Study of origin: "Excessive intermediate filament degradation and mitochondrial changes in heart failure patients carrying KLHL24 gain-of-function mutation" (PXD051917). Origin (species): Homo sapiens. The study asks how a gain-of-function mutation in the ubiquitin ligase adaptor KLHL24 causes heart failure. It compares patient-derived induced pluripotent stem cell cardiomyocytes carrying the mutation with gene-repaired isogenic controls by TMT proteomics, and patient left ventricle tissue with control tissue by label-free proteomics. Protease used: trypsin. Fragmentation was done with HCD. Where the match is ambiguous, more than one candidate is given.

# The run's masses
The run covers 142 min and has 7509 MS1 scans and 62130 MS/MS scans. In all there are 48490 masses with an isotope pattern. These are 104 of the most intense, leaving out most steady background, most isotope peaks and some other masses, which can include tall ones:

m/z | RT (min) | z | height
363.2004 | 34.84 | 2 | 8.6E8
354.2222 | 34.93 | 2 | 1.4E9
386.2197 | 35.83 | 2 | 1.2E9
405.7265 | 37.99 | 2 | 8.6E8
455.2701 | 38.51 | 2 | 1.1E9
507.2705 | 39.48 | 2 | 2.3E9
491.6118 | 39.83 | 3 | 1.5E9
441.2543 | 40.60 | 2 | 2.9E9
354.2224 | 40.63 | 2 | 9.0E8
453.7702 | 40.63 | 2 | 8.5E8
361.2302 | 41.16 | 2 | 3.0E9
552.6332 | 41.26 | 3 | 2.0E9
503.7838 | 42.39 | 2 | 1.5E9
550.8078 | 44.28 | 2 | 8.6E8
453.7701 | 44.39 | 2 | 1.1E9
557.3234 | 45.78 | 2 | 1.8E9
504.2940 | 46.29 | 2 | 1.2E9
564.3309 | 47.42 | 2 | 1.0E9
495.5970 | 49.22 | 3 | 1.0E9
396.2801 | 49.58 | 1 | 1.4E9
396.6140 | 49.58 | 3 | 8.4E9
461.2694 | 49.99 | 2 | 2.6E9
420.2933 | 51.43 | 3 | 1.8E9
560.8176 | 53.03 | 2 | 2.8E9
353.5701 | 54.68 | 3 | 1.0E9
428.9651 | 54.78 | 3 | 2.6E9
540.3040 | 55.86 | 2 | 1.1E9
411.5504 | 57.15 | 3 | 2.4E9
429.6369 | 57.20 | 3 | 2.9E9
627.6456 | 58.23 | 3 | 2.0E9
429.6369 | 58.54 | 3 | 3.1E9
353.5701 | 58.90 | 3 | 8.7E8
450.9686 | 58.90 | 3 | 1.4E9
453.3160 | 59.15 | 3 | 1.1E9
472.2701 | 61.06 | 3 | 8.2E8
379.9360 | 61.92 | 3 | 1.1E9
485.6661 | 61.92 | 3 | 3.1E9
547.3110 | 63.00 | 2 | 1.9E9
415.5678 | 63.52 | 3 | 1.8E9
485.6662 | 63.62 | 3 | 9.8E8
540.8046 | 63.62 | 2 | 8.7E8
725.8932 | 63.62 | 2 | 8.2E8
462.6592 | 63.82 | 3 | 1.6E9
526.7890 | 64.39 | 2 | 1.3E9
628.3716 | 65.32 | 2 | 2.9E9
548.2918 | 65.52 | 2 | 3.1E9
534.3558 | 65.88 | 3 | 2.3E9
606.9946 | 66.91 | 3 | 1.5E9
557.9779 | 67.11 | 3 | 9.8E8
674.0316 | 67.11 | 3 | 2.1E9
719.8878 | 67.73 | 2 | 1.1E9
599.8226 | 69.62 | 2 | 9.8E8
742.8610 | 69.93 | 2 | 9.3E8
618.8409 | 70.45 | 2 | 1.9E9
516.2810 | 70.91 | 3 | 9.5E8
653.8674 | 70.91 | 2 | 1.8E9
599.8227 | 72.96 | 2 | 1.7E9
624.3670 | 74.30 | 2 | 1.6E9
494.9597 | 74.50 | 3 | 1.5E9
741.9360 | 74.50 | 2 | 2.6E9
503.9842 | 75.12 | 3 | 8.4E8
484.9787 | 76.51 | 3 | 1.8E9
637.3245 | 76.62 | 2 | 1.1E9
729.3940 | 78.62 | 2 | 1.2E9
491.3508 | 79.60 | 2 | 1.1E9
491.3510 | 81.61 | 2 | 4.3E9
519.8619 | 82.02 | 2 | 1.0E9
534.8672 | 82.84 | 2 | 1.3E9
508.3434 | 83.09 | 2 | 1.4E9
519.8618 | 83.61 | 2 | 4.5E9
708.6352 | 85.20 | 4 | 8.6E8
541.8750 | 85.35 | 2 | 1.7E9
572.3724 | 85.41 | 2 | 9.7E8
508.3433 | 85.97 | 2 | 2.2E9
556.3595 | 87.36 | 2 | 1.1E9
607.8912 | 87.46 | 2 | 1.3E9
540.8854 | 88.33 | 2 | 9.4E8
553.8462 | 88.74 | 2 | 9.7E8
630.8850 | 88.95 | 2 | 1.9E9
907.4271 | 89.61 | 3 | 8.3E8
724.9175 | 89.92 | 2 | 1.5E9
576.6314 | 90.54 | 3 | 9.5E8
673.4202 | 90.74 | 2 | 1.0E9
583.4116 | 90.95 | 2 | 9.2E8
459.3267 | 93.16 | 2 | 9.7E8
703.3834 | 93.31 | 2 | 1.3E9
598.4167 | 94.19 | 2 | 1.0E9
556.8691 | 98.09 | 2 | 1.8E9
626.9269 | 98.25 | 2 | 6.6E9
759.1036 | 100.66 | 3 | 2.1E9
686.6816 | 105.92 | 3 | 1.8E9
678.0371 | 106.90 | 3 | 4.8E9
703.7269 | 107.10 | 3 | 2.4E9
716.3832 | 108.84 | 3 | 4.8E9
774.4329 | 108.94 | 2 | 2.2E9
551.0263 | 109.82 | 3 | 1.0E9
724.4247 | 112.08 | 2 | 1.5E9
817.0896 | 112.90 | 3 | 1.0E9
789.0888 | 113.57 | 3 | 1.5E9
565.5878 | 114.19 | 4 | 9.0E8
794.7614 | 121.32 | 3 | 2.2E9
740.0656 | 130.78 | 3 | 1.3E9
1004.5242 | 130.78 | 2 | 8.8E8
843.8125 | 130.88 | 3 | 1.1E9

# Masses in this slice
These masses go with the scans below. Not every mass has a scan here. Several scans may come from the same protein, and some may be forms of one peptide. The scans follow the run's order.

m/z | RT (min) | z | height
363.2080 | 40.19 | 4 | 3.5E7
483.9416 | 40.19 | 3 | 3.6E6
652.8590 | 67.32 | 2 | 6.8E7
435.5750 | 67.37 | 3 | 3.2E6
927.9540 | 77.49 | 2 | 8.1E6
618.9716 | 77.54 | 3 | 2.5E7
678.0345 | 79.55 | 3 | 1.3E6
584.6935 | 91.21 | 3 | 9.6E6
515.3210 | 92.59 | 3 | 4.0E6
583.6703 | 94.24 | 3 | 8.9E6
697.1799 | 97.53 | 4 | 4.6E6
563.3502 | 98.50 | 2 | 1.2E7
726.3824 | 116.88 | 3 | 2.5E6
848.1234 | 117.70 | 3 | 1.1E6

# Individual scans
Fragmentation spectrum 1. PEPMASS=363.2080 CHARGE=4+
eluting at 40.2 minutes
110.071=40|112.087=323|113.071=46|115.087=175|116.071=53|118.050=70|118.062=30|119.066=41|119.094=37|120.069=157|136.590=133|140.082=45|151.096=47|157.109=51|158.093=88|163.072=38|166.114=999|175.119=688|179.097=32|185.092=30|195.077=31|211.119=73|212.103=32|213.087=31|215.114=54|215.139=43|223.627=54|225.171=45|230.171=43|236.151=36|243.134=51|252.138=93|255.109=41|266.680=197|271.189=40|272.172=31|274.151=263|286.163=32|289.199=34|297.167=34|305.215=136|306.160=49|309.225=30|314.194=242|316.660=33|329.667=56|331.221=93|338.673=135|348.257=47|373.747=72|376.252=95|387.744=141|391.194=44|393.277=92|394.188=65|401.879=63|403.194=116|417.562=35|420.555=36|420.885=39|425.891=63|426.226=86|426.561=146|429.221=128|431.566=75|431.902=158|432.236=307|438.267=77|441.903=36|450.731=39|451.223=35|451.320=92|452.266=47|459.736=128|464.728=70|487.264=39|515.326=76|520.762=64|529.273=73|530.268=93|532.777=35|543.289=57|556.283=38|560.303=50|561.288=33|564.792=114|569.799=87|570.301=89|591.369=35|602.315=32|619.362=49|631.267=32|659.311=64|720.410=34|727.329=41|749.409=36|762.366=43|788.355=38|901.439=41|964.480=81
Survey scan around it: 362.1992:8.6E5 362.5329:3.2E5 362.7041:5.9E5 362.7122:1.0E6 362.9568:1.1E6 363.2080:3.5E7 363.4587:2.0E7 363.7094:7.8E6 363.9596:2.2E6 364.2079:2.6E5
ID: (tmtpro)-ARLEETDRR
Probability correct: 99%
Annotated peaks:
| m/z | ion |
|---|---|
| 112.087 | immonium R-NH3 |
| 157.109 | y1-H2O |
| 158.093 | y1-NH3 |
| 166.114 | y2^2 |
| 175.119 | y1 |
| 215.114 | y3-NH3^2 |
| 215.139 | internal LE-CO |
| 223.627 | y3^2 |
| 243.134 | internal LE |
| 266.680 | b2^2 |
| 274.151 | y4^2 |
| 305.215 | cleaved tag |
| 314.194 | y2-NH3 |
| 329.667 | y5-H2O^2 |
| 331.221 | y2 |
| 338.673 | y5^2 |
| 348.257 | a1 |
| 376.252 | b1 |
| 387.744 | b4^2 |
| 394.188 | y6-H2O^2 |
| 403.194 | y6^2 |
| 429.221 | y3-NH3 |
| 450.731 | y7-H2O^2 |
| 451.223 | y7-NH3^2 |
| 452.266 | b5^2 |
| 459.736 | y7^2 |
| 515.326 | b2-NH3 |
| 529.273 | y8-NH3^2 |
| 530.268 | y4-NH3 |
| 560.303 | b7^2 |
| 659.311 | y5-NH3 |
| 788.355 | y6-NH3 |
| 901.439 | y7-NH3 |

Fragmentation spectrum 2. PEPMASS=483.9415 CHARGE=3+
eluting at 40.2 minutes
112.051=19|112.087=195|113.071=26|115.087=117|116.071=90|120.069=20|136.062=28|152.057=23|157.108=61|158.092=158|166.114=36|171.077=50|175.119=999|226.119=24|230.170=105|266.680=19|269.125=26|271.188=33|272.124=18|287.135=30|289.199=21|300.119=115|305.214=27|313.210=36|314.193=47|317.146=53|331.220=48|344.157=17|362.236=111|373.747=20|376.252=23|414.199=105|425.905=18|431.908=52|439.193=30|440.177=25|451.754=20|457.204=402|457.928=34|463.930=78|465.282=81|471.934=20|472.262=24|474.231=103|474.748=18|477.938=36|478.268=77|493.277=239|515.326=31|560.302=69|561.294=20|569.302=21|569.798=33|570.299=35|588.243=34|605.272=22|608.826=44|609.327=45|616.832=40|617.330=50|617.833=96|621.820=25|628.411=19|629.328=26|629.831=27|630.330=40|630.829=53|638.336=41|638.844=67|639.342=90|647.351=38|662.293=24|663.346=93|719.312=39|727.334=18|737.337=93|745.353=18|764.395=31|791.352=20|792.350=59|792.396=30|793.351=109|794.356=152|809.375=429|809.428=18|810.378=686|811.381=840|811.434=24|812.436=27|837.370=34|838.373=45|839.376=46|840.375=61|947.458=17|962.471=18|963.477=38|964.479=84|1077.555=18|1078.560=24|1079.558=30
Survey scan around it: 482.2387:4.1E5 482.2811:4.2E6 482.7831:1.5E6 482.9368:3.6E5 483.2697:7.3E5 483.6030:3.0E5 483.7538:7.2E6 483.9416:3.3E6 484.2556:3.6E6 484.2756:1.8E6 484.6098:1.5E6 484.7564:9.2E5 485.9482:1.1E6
The same neutral mass as scan 1, in a different charge state and at about the same time. Shared peaks include scan 1's b1, b2^2, b7^2, y1, y2 and y2^2.
ID: (tmtpro)-ARLEETDRR
Probability correct: 85%
Annotated peaks:
| m/z | ion |
|---|---|
| 112.087 | immonium R-NH3 |
| 157.108 | y1-H2O |
| 158.092 | y1-NH3 |
| 166.114 | y2^2 |
| 175.119 | y1 |
| 266.680 | b2^2 |
| 305.214 | cleaved tag |
| 313.210 | y2-H2O |
| 314.193 | y2-NH3 |
| 331.220 | y2 |
| 376.252 | b1 |
| 477.938 | prec-H2O^3 |
| 478.268 | prec-NH3^3 |
| 515.326 | b2-NH3 |
| 560.302 | b7^2 |
| 628.411 | b3-NH3 |

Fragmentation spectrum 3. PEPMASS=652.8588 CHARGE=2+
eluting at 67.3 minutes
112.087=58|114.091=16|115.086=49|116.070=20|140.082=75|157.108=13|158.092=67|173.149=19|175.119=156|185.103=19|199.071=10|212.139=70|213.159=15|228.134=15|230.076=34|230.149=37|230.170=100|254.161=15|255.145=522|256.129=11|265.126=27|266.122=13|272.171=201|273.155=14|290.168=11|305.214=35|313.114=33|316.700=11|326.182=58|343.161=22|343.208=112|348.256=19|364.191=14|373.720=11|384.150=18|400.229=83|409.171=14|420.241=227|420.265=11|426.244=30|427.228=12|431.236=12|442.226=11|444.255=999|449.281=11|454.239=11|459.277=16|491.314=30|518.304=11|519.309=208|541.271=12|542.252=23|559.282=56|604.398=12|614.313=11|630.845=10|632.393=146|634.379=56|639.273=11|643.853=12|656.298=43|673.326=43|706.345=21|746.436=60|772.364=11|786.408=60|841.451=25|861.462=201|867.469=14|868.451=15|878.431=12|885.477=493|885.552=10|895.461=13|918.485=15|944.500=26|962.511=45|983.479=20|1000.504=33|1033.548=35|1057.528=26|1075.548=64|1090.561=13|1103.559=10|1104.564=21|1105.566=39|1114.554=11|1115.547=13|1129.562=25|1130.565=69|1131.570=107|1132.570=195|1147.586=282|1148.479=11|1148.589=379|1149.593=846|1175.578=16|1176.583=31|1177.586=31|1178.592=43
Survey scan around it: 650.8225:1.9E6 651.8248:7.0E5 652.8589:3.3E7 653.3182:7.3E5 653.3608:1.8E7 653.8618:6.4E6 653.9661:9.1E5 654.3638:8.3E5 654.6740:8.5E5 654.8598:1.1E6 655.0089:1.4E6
ID: (tmtpro)-DVLNDTAPR
Probability correct: 99%
Annotated peaks:
| m/z | ion |
|---|---|
| 112.087 | immonium R-NH3 |
| 157.108 | y1-H2O |
| 158.092 | y1-NH3 |
| 175.119 | y1 |
| 213.159 | internal VL |
| 228.134 | internal LN |
| 230.076 | internal ND |
| 254.161 | y2-H2O |
| 255.145 | y2-NH3 |
| 272.171 | y2 |
| 305.214 | cleaved tag |
| 326.182 | y3-NH3 |
| 343.161 | internal LND |
| 343.208 | y3 |
| 420.241 | b1 |
| 426.244 | y4-H2O |
| 427.228 | y4-NH3 |
| 442.226 | internal VLND |
| 444.255 | y4 |
| 491.314 | a2 |
| 519.309 | b2 |
| 541.271 | y5-H2O |
| 542.252 | y5-NH3 |
| 559.282 | y5 |
| 604.398 | a3 |
| 632.393 | b3 |
| 643.853 | prec-H2O^2 |
| 656.298 | y6-NH3 |
| 673.326 | y6 |
| 746.436 | b4 |
| 786.408 | y7 |
| 861.462 | b5 |
| 867.469 | y8-H2O |
| 868.451 | y8-NH3 |
| 885.477 | y8 |
| 944.500 | b6-H2O |
| 962.511 | b6 |
| 1033.548 | b7 |

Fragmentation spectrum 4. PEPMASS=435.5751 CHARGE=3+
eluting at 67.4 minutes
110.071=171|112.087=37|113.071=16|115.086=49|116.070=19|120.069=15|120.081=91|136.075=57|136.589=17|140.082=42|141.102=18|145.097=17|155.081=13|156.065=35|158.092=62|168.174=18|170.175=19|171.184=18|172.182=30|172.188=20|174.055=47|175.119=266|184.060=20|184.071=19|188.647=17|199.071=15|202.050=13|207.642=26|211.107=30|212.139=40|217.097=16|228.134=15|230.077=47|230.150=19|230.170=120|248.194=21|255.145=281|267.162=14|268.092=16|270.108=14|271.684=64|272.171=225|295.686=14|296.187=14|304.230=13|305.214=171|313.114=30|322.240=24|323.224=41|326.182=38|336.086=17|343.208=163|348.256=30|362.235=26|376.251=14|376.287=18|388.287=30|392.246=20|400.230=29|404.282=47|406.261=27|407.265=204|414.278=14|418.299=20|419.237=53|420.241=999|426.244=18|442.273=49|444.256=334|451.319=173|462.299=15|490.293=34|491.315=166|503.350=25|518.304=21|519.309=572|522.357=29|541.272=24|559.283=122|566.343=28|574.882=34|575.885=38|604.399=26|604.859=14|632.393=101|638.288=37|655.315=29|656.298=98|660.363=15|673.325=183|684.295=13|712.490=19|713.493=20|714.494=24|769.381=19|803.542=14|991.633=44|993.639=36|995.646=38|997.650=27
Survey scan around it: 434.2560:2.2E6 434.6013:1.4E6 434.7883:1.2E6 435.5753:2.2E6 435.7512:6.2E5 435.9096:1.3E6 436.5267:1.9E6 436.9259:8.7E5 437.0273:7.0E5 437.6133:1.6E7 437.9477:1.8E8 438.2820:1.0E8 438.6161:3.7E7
The same neutral mass as scan 3, at another charge and at about the same time. Recurring here: scan 3's b2, b3, y1, y2, y3, y4, y5 and y6.
ID: (tmtpro)-DVLNDTAPR
Probability correct: 99%
Annotated peaks:
| m/z | ion |
|---|---|
| 112.087 | immonium R-NH3 |
| 136.589 | y2^2 |
| 158.092 | y1-NH3 |
| 175.119 | y1 |
| 228.134 | internal LN |
| 230.077 | internal ND |
| 255.145 | y2-NH3 |
| 272.171 | y2 |
| 305.214 | cleaved tag |
| 326.182 | y3-NH3 |
| 343.208 | y3 |
| 392.246 | a1 |
| 420.241 | b1 |
| 426.244 | y4-H2O |
| 444.256 | y4 |
| 491.315 | a2 |
| 519.309 | b2 |
| 541.272 | y5-H2O |
| 559.283 | y5 |
| 604.399 | a3 |
| 632.393 | b3 |
| 655.315 | y6-H2O |
| 656.298 | y6-NH3 |
| 673.325 | y6 |
| 769.381 | y7-NH3 |

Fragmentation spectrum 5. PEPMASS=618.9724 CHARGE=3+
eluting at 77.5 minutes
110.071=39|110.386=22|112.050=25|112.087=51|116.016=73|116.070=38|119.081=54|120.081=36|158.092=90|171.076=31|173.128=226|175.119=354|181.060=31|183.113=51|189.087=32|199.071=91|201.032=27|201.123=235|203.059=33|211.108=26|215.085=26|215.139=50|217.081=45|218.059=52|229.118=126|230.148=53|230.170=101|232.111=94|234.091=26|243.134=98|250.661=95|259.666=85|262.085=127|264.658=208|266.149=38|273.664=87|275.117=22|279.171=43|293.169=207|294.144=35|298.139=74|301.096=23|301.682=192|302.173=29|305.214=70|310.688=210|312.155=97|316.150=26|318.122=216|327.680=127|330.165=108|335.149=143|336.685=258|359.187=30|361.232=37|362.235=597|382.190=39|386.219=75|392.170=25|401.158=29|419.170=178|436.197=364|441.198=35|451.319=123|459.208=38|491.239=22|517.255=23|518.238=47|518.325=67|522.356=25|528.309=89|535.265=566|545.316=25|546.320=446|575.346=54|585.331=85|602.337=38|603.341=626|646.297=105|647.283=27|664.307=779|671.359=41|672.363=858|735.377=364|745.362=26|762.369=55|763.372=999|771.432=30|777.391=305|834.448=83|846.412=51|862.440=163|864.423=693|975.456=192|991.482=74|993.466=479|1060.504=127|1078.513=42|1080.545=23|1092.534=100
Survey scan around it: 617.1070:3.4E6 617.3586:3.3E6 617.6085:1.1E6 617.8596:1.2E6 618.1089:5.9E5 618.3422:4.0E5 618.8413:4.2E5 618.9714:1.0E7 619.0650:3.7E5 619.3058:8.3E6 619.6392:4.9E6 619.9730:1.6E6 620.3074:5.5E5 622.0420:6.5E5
ID: (tmtpro)-GPSGC(cam)VESLEVTC(cam)R
Probability correct: 99%
Annotated peaks:
| m/z | ion |
|---|---|
| 112.087 | immonium R-NH3 |
| 158.092 | y1-NH3 |
| 173.128 | internal SL-CO |
| 175.119 | y1 |
| 183.113 | internal SL-H2O |
| 189.087 | internal ES-CO |
| 199.071 | internal ES-H2O |
| 201.123 | internal SL |
| 211.108 | internal VE-H2O |
| 215.139 | internal LE-CO |
| 217.081 | internal ES |
| 218.059 | internal GC(cam) |
| 229.118 | internal VE |
| 234.091 | internal TC(cam)-CO |
| 243.134 | internal LE |
| 262.085 | internal TC(cam) |
| 298.139 | internal VES-H2O |
| 305.214 | cleaved tag |
| 312.155 | internal ESL-H2O |
| 316.150 | internal VES |
| 318.122 | y2-NH3 |
| 330.165 | internal ESL |
| 335.149 | y2 |
| 362.235 | b1 |
| 419.170 | y3-NH3 |
| 436.197 | y3 |
| 459.208 | internal ESLE |
| 517.255 | y4-H2O |
| 518.238 | y4-NH3 |
| 518.325 | a3 |
| 528.309 | b3-H2O |
| 535.265 | y4 |
| 546.320 | b3 |
| 575.346 | a4 |
| 585.331 | b4-H2O |
| 603.341 | b4 |
| 646.297 | y5-H2O |
| 647.283 | y5-NH3 |
| 664.307 | y5 |
| 735.377 | a5 |
| 745.362 | b5-H2O |
| 763.372 | b5 |
| 777.391 | y6 |
| 834.448 | a6 |
| 846.412 | y7-H2O |
| 862.440 | b6 |
| 864.423 | y7 |
| 975.456 | y8-H2O |
| 991.482 | b7 |
| 993.466 | y8 |
| 1060.504 | b8-H2O |
| 1078.513 | b8 |
| 1092.534 | y9 |

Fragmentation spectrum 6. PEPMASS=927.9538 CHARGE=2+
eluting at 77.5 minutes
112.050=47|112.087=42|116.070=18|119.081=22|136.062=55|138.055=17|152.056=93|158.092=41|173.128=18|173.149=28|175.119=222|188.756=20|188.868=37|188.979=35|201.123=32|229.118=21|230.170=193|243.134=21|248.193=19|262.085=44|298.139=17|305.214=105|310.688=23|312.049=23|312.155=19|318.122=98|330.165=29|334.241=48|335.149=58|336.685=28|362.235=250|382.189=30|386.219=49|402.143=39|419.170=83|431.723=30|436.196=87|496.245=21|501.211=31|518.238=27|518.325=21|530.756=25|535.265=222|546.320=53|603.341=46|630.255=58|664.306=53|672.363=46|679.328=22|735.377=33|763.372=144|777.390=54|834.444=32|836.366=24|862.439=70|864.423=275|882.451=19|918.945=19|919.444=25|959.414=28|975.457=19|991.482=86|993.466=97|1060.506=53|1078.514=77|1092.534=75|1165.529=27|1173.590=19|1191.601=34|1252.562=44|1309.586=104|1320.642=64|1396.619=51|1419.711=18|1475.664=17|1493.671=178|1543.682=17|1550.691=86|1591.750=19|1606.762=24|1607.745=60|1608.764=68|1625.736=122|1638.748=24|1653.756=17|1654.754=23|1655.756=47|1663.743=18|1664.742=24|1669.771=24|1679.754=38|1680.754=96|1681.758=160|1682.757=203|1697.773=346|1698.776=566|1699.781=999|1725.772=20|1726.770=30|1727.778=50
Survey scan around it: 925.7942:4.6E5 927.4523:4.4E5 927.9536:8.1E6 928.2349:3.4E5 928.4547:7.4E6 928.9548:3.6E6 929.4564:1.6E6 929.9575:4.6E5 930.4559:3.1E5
The same neutral mass as scan 5, at another charge and at about the same time. Recurring here: that scan's y2, y3, y4, y5, y6, y7, y8 and y9.
ID: (tmtpro)-GPSGC(cam)VESLEVTC(cam)R
Probability correct: 99%
Annotated peaks:
| m/z | ion |
|---|---|
| 112.087 | immonium R-NH3 |
| 158.092 | y1-NH3 |
| 175.119 | y1 |
| 305.214 | cleaved tag |
| 312.155 | internal ESL-H2O |
| 318.122 | y2-NH3 |
| 330.165 | internal ESL |
| 334.241 | a1 |
| 335.149 | y2 |
| 362.235 | b1 |
| 402.143 | internal PSGC(cam) |
| 419.170 | y3-NH3 |
| 436.196 | y3 |
| 501.211 | internal PSGC(cam)V |
| 518.238 | y4-NH3 |
| 518.325 | a3 |
| 535.265 | y4 |
| 546.320 | b3 |
| 603.341 | b4 |
| 630.255 | internal PSGC(cam)VE |
| 664.306 | y5 |
| 735.377 | a5 |
| 763.372 | b5 |
| 777.390 | y6 |
| 834.444 | a6 |
| 862.439 | b6 |
| 864.423 | y7 |
| 918.945 | prec-H2O^2 |
| 919.444 | prec-NH3^2 |
| 975.457 | y8-H2O |
| 991.482 | b7 |
| 993.466 | y8 |
| 1060.506 | b8-H2O |
| 1078.514 | b8 |
| 1092.534 | y9 |
| 1173.590 | b9-H2O |
| 1191.601 | b9 |
| 1252.562 | y10 |
| 1309.586 | y11 |
| 1320.642 | b10 |
| 1396.619 | y12 |
| 1419.711 | b11 |
| 1475.664 | y13-H2O |
| 1493.671 | y13 |

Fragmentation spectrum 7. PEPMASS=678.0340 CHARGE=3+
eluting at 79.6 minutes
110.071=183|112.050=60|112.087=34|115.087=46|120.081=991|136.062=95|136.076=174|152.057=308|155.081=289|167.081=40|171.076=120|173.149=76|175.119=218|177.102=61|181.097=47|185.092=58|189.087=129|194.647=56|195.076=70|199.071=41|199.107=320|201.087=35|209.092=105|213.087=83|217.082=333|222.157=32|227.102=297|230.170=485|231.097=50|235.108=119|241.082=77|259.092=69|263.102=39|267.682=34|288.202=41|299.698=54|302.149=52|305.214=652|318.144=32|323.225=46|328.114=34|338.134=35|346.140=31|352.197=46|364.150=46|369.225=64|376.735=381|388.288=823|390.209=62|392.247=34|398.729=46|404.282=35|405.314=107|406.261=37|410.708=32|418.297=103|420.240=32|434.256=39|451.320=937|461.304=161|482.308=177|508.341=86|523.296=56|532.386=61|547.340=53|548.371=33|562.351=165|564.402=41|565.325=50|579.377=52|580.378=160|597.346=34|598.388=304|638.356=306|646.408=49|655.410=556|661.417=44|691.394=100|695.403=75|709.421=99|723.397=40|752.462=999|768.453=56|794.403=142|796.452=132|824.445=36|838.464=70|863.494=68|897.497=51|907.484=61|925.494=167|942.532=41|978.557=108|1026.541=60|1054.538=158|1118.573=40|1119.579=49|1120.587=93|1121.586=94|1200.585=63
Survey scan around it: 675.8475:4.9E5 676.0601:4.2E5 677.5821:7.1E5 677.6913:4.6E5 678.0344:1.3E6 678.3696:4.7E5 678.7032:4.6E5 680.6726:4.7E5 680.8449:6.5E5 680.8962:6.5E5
ID: TDFK(tmtpro)EEPEPGFK(tmtpro)
Probability correct: 99%
Annotated peaks:
| m/z | ion |
|---|---|
| 120.081 | immonium F |
| 189.087 | a2 |
| 199.071 | b2-H2O |
| 217.082 | b2 |
| 299.698 | y2^2 |
| 302.149 | internal PGF |
| 305.214 | cleaved tag |
| 346.140 | b3-H2O |
| 364.150 | b3 |
| 376.735 | y4^2 |
| 398.729 | b4^2 |
| 451.320 | y1 |
| 580.378 | y2-H2O |
| 598.388 | y2 |
| 655.410 | y3 |
| 691.394 | internal K(tmtpro)EE |
| 695.403 | internal DFK(tmtpro) |
| 709.421 | internal FK(tmtpro)E |
| 752.462 | y4 |
| 768.453 | a4 |
| 796.452 | b4 |
| 824.445 | internal DFK(tmtpro)E |
| 838.464 | internal FK(tmtpro)EE |
| 863.494 | y5-H2O |
| 897.497 | a5 |
| 907.484 | b5-H2O |
| 925.494 | b5 |
| 978.557 | y6 |
| 1026.541 | a6 |
| 1054.538 | b6 |

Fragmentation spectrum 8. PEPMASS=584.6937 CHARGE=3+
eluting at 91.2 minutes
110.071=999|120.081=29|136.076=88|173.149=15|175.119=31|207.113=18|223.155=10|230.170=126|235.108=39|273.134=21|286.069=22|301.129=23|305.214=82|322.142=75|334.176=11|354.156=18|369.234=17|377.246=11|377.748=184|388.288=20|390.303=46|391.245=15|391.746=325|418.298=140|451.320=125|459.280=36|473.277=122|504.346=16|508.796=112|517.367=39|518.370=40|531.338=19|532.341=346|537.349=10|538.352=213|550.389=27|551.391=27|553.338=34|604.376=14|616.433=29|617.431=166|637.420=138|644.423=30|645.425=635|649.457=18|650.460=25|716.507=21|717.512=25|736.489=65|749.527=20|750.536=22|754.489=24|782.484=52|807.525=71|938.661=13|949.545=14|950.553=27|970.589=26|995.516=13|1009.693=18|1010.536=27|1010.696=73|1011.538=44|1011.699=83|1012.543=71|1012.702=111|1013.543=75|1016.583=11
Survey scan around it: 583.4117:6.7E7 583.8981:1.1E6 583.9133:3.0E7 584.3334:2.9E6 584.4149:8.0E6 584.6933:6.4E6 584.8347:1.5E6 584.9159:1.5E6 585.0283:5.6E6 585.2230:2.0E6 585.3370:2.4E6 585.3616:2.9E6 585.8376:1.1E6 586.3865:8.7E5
ID: (tmtpro)-LNLHYAVVSK(tmtpro)
Probability correct: 99%
Annotated peaks:
| m/z | ion |
|---|---|
| 110.071 | immonium H |
| 136.076 | immonium Y |
| 207.113 | internal YA-CO |
| 235.108 | internal YA |
| 273.134 | internal HY-CO |
| 301.129 | internal HY |
| 305.214 | cleaved tag |
| 334.176 | internal YAV |
| 390.303 | a1 |
| 391.746 | b4^2 |
| 418.298 | b1 |
| 451.320 | y1 |
| 473.277 | b5^2 |
| 504.346 | a2 |
| 508.796 | b6^2 |
| 532.341 | b2 |
| 538.352 | y2 |
| 617.431 | a3 |
| 637.420 | y3 |
| 645.425 | b3 |
| 736.489 | y4 |
| 754.489 | a4 |
| 782.484 | b4 |
| 807.525 | y5 |
| 970.589 | y6 |
| 1016.583 | b6 |

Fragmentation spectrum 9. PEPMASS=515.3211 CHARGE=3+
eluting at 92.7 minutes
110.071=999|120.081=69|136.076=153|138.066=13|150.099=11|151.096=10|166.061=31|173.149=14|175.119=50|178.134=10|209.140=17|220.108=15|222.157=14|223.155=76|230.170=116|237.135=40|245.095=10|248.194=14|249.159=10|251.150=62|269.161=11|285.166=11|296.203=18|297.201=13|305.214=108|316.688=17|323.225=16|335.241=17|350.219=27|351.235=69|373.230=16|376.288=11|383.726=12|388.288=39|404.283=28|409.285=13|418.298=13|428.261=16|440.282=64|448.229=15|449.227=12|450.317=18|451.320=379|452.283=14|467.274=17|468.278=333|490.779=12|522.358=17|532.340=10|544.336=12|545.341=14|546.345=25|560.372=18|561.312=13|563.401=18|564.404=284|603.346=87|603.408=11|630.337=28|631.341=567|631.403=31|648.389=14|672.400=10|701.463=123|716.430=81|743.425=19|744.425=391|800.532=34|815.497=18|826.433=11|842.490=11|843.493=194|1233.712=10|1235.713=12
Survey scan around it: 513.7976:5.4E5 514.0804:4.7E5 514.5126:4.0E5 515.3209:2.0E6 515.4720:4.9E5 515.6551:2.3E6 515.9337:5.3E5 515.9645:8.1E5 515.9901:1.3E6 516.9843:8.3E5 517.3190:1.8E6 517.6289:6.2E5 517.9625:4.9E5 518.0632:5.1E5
ID: (tmtpro)-YYIVHLK(tmtpro)
Probability correct: 99%
Annotated peaks:
| m/z | ion |
|---|---|
| 110.071 | immonium H |
| 136.076 | immonium Y |
| 209.140 | internal VH-CO |
| 223.155 | internal HL-CO |
| 237.135 | internal VH |
| 251.150 | internal HL |
| 305.214 | cleaved tag |
| 350.219 | internal IVH |
| 351.235 | y3^2 |
| 440.282 | a1 |
| 451.320 | y1 |
| 468.278 | b1 |
| 490.779 | b5^2 |
| 564.404 | y2 |
| 603.346 | a2 |
| 631.341 | b2 |
| 701.463 | y3 |
| 716.430 | a3 |
| 744.425 | b3 |
| 800.532 | y4 |
| 815.497 | a4 |
| 843.493 | b4 |

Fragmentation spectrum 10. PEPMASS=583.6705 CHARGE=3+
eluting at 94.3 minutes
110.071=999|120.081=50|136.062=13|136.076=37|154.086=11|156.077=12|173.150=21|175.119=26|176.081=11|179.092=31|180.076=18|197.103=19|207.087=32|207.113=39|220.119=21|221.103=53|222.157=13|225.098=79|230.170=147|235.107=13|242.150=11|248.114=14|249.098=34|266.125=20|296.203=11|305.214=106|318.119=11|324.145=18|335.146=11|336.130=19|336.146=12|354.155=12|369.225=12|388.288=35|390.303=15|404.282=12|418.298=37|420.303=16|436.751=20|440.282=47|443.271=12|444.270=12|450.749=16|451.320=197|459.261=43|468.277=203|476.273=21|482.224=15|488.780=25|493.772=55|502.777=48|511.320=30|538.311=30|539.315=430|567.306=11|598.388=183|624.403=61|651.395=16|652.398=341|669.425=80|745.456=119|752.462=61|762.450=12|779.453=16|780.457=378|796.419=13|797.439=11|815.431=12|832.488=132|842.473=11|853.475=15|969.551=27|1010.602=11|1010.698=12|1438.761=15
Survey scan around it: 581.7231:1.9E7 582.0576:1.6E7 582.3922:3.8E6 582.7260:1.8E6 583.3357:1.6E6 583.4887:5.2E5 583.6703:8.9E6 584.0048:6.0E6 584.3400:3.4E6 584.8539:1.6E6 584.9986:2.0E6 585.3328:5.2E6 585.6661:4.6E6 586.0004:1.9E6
ID: (tmtpro)-YALQHSFFK(tmtpro)
Probability correct: 99%
Annotated peaks:
| m/z | ion |
|---|---|
| 110.071 | immonium H |
| 120.081 | immonium F |
| 136.076 | immonium Y |
| 197.103 | internal HS-CO |
| 207.087 | internal HS-H2O |
| 207.113 | internal SF-CO |
| 225.098 | internal HS |
| 235.107 | internal SF |
| 242.150 | internal LQ |
| 266.125 | internal QH |
| 305.214 | cleaved tag |
| 440.282 | a1 |
| 450.749 | b5-NH3^2 |
| 451.320 | y1 |
| 459.261 | b5^2 |
| 468.277 | b1 |
| 476.273 | y5-H2O^2 |
| 493.772 | b6-H2O^2 |
| 502.777 | b6^2 |
| 511.320 | a2 |
| 539.315 | b2 |
| 567.306 | b7-H2O^2 |
| 598.388 | y2 |
| 624.403 | a3 |
| 652.398 | b3 |
| 745.456 | y3 |
| 752.462 | a4 |
| 762.450 | b4-H2O |
| 780.457 | b4 |
| 832.488 | y4 |
| 969.551 | y5 |

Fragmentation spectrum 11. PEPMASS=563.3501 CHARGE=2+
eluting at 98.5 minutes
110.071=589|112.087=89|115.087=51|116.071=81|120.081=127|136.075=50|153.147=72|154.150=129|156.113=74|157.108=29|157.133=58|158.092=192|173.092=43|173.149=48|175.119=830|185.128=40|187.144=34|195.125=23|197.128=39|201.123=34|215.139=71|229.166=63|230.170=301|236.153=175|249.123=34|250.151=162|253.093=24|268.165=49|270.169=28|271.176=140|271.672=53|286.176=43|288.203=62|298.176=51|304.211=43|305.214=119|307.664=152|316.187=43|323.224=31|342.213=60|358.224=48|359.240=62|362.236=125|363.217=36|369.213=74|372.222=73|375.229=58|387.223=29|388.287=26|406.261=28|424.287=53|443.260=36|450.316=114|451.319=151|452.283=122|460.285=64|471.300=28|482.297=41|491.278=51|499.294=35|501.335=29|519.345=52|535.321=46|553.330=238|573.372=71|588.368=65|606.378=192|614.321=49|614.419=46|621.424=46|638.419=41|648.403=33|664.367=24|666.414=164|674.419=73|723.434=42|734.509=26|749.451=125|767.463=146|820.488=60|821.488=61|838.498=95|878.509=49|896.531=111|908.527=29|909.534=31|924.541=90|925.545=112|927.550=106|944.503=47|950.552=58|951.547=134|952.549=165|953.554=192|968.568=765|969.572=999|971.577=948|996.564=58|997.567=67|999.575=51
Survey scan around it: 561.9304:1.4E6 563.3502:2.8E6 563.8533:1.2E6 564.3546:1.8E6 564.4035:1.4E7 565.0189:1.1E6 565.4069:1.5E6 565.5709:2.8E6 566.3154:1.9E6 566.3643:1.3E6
ID: (tmtpro)-FTLTALR
Probability correct: 99%
Annotated peaks:
| m/z | ion |
|---|---|
| 112.087 | immonium R-NH3 |
| 120.081 | immonium F |
| 157.108 | y1-H2O |
| 158.092 | y1-NH3 |
| 175.119 | y1 |
| 268.165 | internal LTA-H2O |
| 271.176 | y2-NH3 |
| 286.176 | internal LTA |
| 288.203 | y2 |
| 298.176 | internal TLT-H2O |
| 305.214 | cleaved tag |
| 316.187 | internal TLT |
| 342.213 | y3-NH3 |
| 359.240 | y3 |
| 387.223 | internal TLTA |
| 424.287 | a1 |
| 443.260 | y4-NH3 |
| 452.283 | b1 |
| 460.285 | y4 |
| 535.321 | b2-H2O |
| 553.330 | b2 |
| 573.372 | y5 |
| 638.419 | a3 |
| 648.403 | b3-H2O |
| 666.414 | b3 |
| 674.419 | y6 |
| 749.451 | b4-H2O |
| 767.463 | b4 |
| 820.488 | b5-H2O |
| 821.488 | b5-H2O 13C |
| 838.498 | b5 |

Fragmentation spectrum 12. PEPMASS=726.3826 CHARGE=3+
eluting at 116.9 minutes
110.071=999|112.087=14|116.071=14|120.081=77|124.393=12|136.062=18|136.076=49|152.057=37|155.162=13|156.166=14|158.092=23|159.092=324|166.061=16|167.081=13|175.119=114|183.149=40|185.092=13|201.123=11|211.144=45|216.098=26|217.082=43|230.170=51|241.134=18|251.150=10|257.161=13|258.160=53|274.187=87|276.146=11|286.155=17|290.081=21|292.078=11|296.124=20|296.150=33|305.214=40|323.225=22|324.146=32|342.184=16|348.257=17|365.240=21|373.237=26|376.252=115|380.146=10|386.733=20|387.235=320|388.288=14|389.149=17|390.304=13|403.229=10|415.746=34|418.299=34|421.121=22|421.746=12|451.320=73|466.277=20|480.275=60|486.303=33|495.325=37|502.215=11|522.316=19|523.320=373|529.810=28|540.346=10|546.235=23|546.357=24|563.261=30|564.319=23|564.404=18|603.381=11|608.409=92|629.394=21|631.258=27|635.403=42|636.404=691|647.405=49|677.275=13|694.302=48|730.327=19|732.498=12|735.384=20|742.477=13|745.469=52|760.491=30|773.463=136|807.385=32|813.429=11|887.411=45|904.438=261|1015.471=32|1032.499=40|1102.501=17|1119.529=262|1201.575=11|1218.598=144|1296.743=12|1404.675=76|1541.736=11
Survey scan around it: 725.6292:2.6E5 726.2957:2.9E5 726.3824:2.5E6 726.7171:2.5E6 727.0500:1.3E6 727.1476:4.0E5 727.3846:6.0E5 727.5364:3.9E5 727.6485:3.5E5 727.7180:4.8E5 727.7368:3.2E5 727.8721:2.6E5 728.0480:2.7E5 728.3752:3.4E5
ID: (tmtpro)-AFIHWVSQPLMC(cam)EVR
Probability correct: 99%
Annotated peaks:
| m/z | ion |
|---|---|
| 110.071 | immonium H |
| 112.087 | immonium R-NH3 |
| 120.081 | immonium F |
| 158.092 | y1-NH3 |
| 159.092 | immonium W |
| 175.119 | y1 |
| 183.149 | internal PL-CO |
| 211.144 | internal PL |
| 216.098 | internal SQ |
| 251.150 | internal IH |
| 257.161 | y2-NH3 |
| 258.160 | internal WV-CO |
| 274.187 | y2 |
| 286.155 | internal WV |
| 290.081 | internal C(cam)E |
| 292.078 | internal MC(cam) |
| 296.150 | internal HW-CO |
| 305.214 | cleaved tag |
| 324.146 | internal HW |
| 342.184 | internal PLM |
| 348.257 | a1 |
| 376.252 | b1 |
| 387.235 | b4^2 |
| 389.149 | internal C(cam)EV |
| 403.229 | y3 |
| 421.121 | internal MC(cam)E |
| 480.275 | b5^2 |
| 495.325 | a2 |
| 502.215 | internal PLMC(cam) |
| 523.320 | b2 |
| 529.810 | b6^2 |
| 546.235 | y4-NH3 |
| 563.261 | y4 |
| 564.319 | b7-H2O^2 |
| 608.409 | a3 |
| 631.258 | internal PLMC(cam)E |
| 636.404 | b3 |
| 677.275 | y5-NH3 |
| 694.302 | y5 |
| 730.327 | internal PLMC(cam)EV |
| 745.469 | a4 |
| 773.463 | b4 |
| 807.385 | y6 |
| 887.411 | y7-NH3 |
| 904.438 | y7 |
| 1015.471 | y8-NH3 |
| 1032.499 | y8 |
| 1102.501 | y9-NH3 |
| 1119.529 | y9 |
| 1201.575 | y10-NH3 |
| 1218.598 | y10 |
| 1404.675 | y11 |
| 1541.736 | y12 |

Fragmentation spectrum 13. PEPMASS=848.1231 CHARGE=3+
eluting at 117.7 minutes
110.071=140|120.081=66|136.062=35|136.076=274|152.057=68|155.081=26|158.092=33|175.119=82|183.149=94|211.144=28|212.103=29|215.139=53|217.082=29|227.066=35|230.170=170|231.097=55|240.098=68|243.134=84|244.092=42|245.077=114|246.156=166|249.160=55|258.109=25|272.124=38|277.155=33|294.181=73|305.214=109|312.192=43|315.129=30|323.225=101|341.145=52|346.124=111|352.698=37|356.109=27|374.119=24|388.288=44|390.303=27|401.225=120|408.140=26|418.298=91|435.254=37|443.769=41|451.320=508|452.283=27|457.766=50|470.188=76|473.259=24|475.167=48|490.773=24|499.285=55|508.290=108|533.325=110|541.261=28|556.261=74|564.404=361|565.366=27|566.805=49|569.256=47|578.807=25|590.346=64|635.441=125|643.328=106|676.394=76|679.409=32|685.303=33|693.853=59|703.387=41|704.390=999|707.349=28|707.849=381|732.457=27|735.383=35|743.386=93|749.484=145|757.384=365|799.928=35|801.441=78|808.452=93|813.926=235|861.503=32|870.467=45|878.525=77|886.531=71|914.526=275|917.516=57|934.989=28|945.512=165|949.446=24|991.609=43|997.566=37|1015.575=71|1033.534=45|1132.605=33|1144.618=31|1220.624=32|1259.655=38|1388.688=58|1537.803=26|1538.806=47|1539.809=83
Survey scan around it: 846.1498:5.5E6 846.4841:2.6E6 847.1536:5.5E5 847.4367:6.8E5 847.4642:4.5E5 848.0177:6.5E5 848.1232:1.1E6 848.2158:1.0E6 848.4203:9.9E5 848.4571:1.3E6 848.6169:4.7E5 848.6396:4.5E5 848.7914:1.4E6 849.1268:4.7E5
ID: (tmtpro)-LDGNPITEDEYLENALK(tmtpro)
Probability correct: 99%
Annotated peaks:
| m/z | ion |
|---|---|
| 136.076 | immonium Y |
| 294.181 | internal PIT-H2O |
| 305.214 | cleaved tag |
| 312.192 | internal PIT |
| 315.129 | internal ENA |
| 346.124 | internal TED |
| 356.109 | internal EDE-H2O |
| 374.119 | internal EDE |
| 390.303 | a1 |
| 408.140 | internal DEY |
| 418.298 | b1 |
| 451.320 | y1 |
| 475.167 | internal TEDE |
| 533.325 | b2 |
| 556.261 | internal PITED |
| 564.404 | y2 |
| 590.346 | b3 |
| 635.441 | y3 |
| 676.394 | a4 |
| 685.303 | internal PITEDE |
| 704.390 | b4 |
| 732.457 | y4-NH3 |
| 749.484 | y4 |
| 801.441 | b5 |
| 861.503 | y5-NH3 |
| 878.525 | y5 |
| 886.531 | a6 |
| 914.526 | b6 |
| 991.609 | y6 |
| 997.566 | b7-H2O |
| 1015.575 | b7 |
| 1144.618 | b8 |
| 1388.688 | b10 |

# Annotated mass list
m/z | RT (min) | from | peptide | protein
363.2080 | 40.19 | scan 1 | (tmtpro)-ARLEETDRR | QARS1
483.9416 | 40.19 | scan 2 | (tmtpro)-ARLEETDRR | QARS1
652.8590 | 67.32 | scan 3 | (tmtpro)-DVLNDTAPR | QARS1
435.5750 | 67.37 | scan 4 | (tmtpro)-DVLNDTAPR | QARS1
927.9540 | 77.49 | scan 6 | (tmtpro)-GPSGC(cam)VESLEVTC(cam)R | QARS1
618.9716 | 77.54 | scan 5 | (tmtpro)-GPSGC(cam)VESLEVTC(cam)R | QARS1
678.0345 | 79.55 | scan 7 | TDFK(tmtpro)EEPEPGFK(tmtpro) | QARS1
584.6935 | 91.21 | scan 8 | (tmtpro)-LNLHYAVVSK(tmtpro) | QARS1
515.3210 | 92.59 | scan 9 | (tmtpro)-YYIVHLK(tmtpro) | DYRK1A (or a close relative)
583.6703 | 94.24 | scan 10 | (tmtpro)-YALQHSFFK(tmtpro) | DYRK1A
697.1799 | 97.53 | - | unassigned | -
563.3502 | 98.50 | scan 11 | (tmtpro)-FTLTALR | QARS1 (or a close relative)
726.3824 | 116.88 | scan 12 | (tmtpro)-AFIHWVSQPLMC(cam)EVR | QARS1
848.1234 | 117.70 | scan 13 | (tmtpro)-LDGNPITEDEYLENALK(tmtpro) | GBP4

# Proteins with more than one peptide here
- Scans 1, 2, 3, 4, 5, 6, 7, 8, 11 and 12: 7 peptides of Glutamine--tRNA ligase (QARS1, P47897). These scans cover residues 194-202, 487-496, 517-523, 559-567, 617-628, 653-666 and 676-690 of its 775 residues. 1 of the peptides could also come from a close relative.
- Scans 9 and 10: 2 peptides of Dual specificity tyrosine-phosphorylation-regulated kinase 1A (DYRK1A, Q13627). These scans cover residues 219-225 and 472-480 of its 763 residues. 1 of the peptides could also come from a close relative.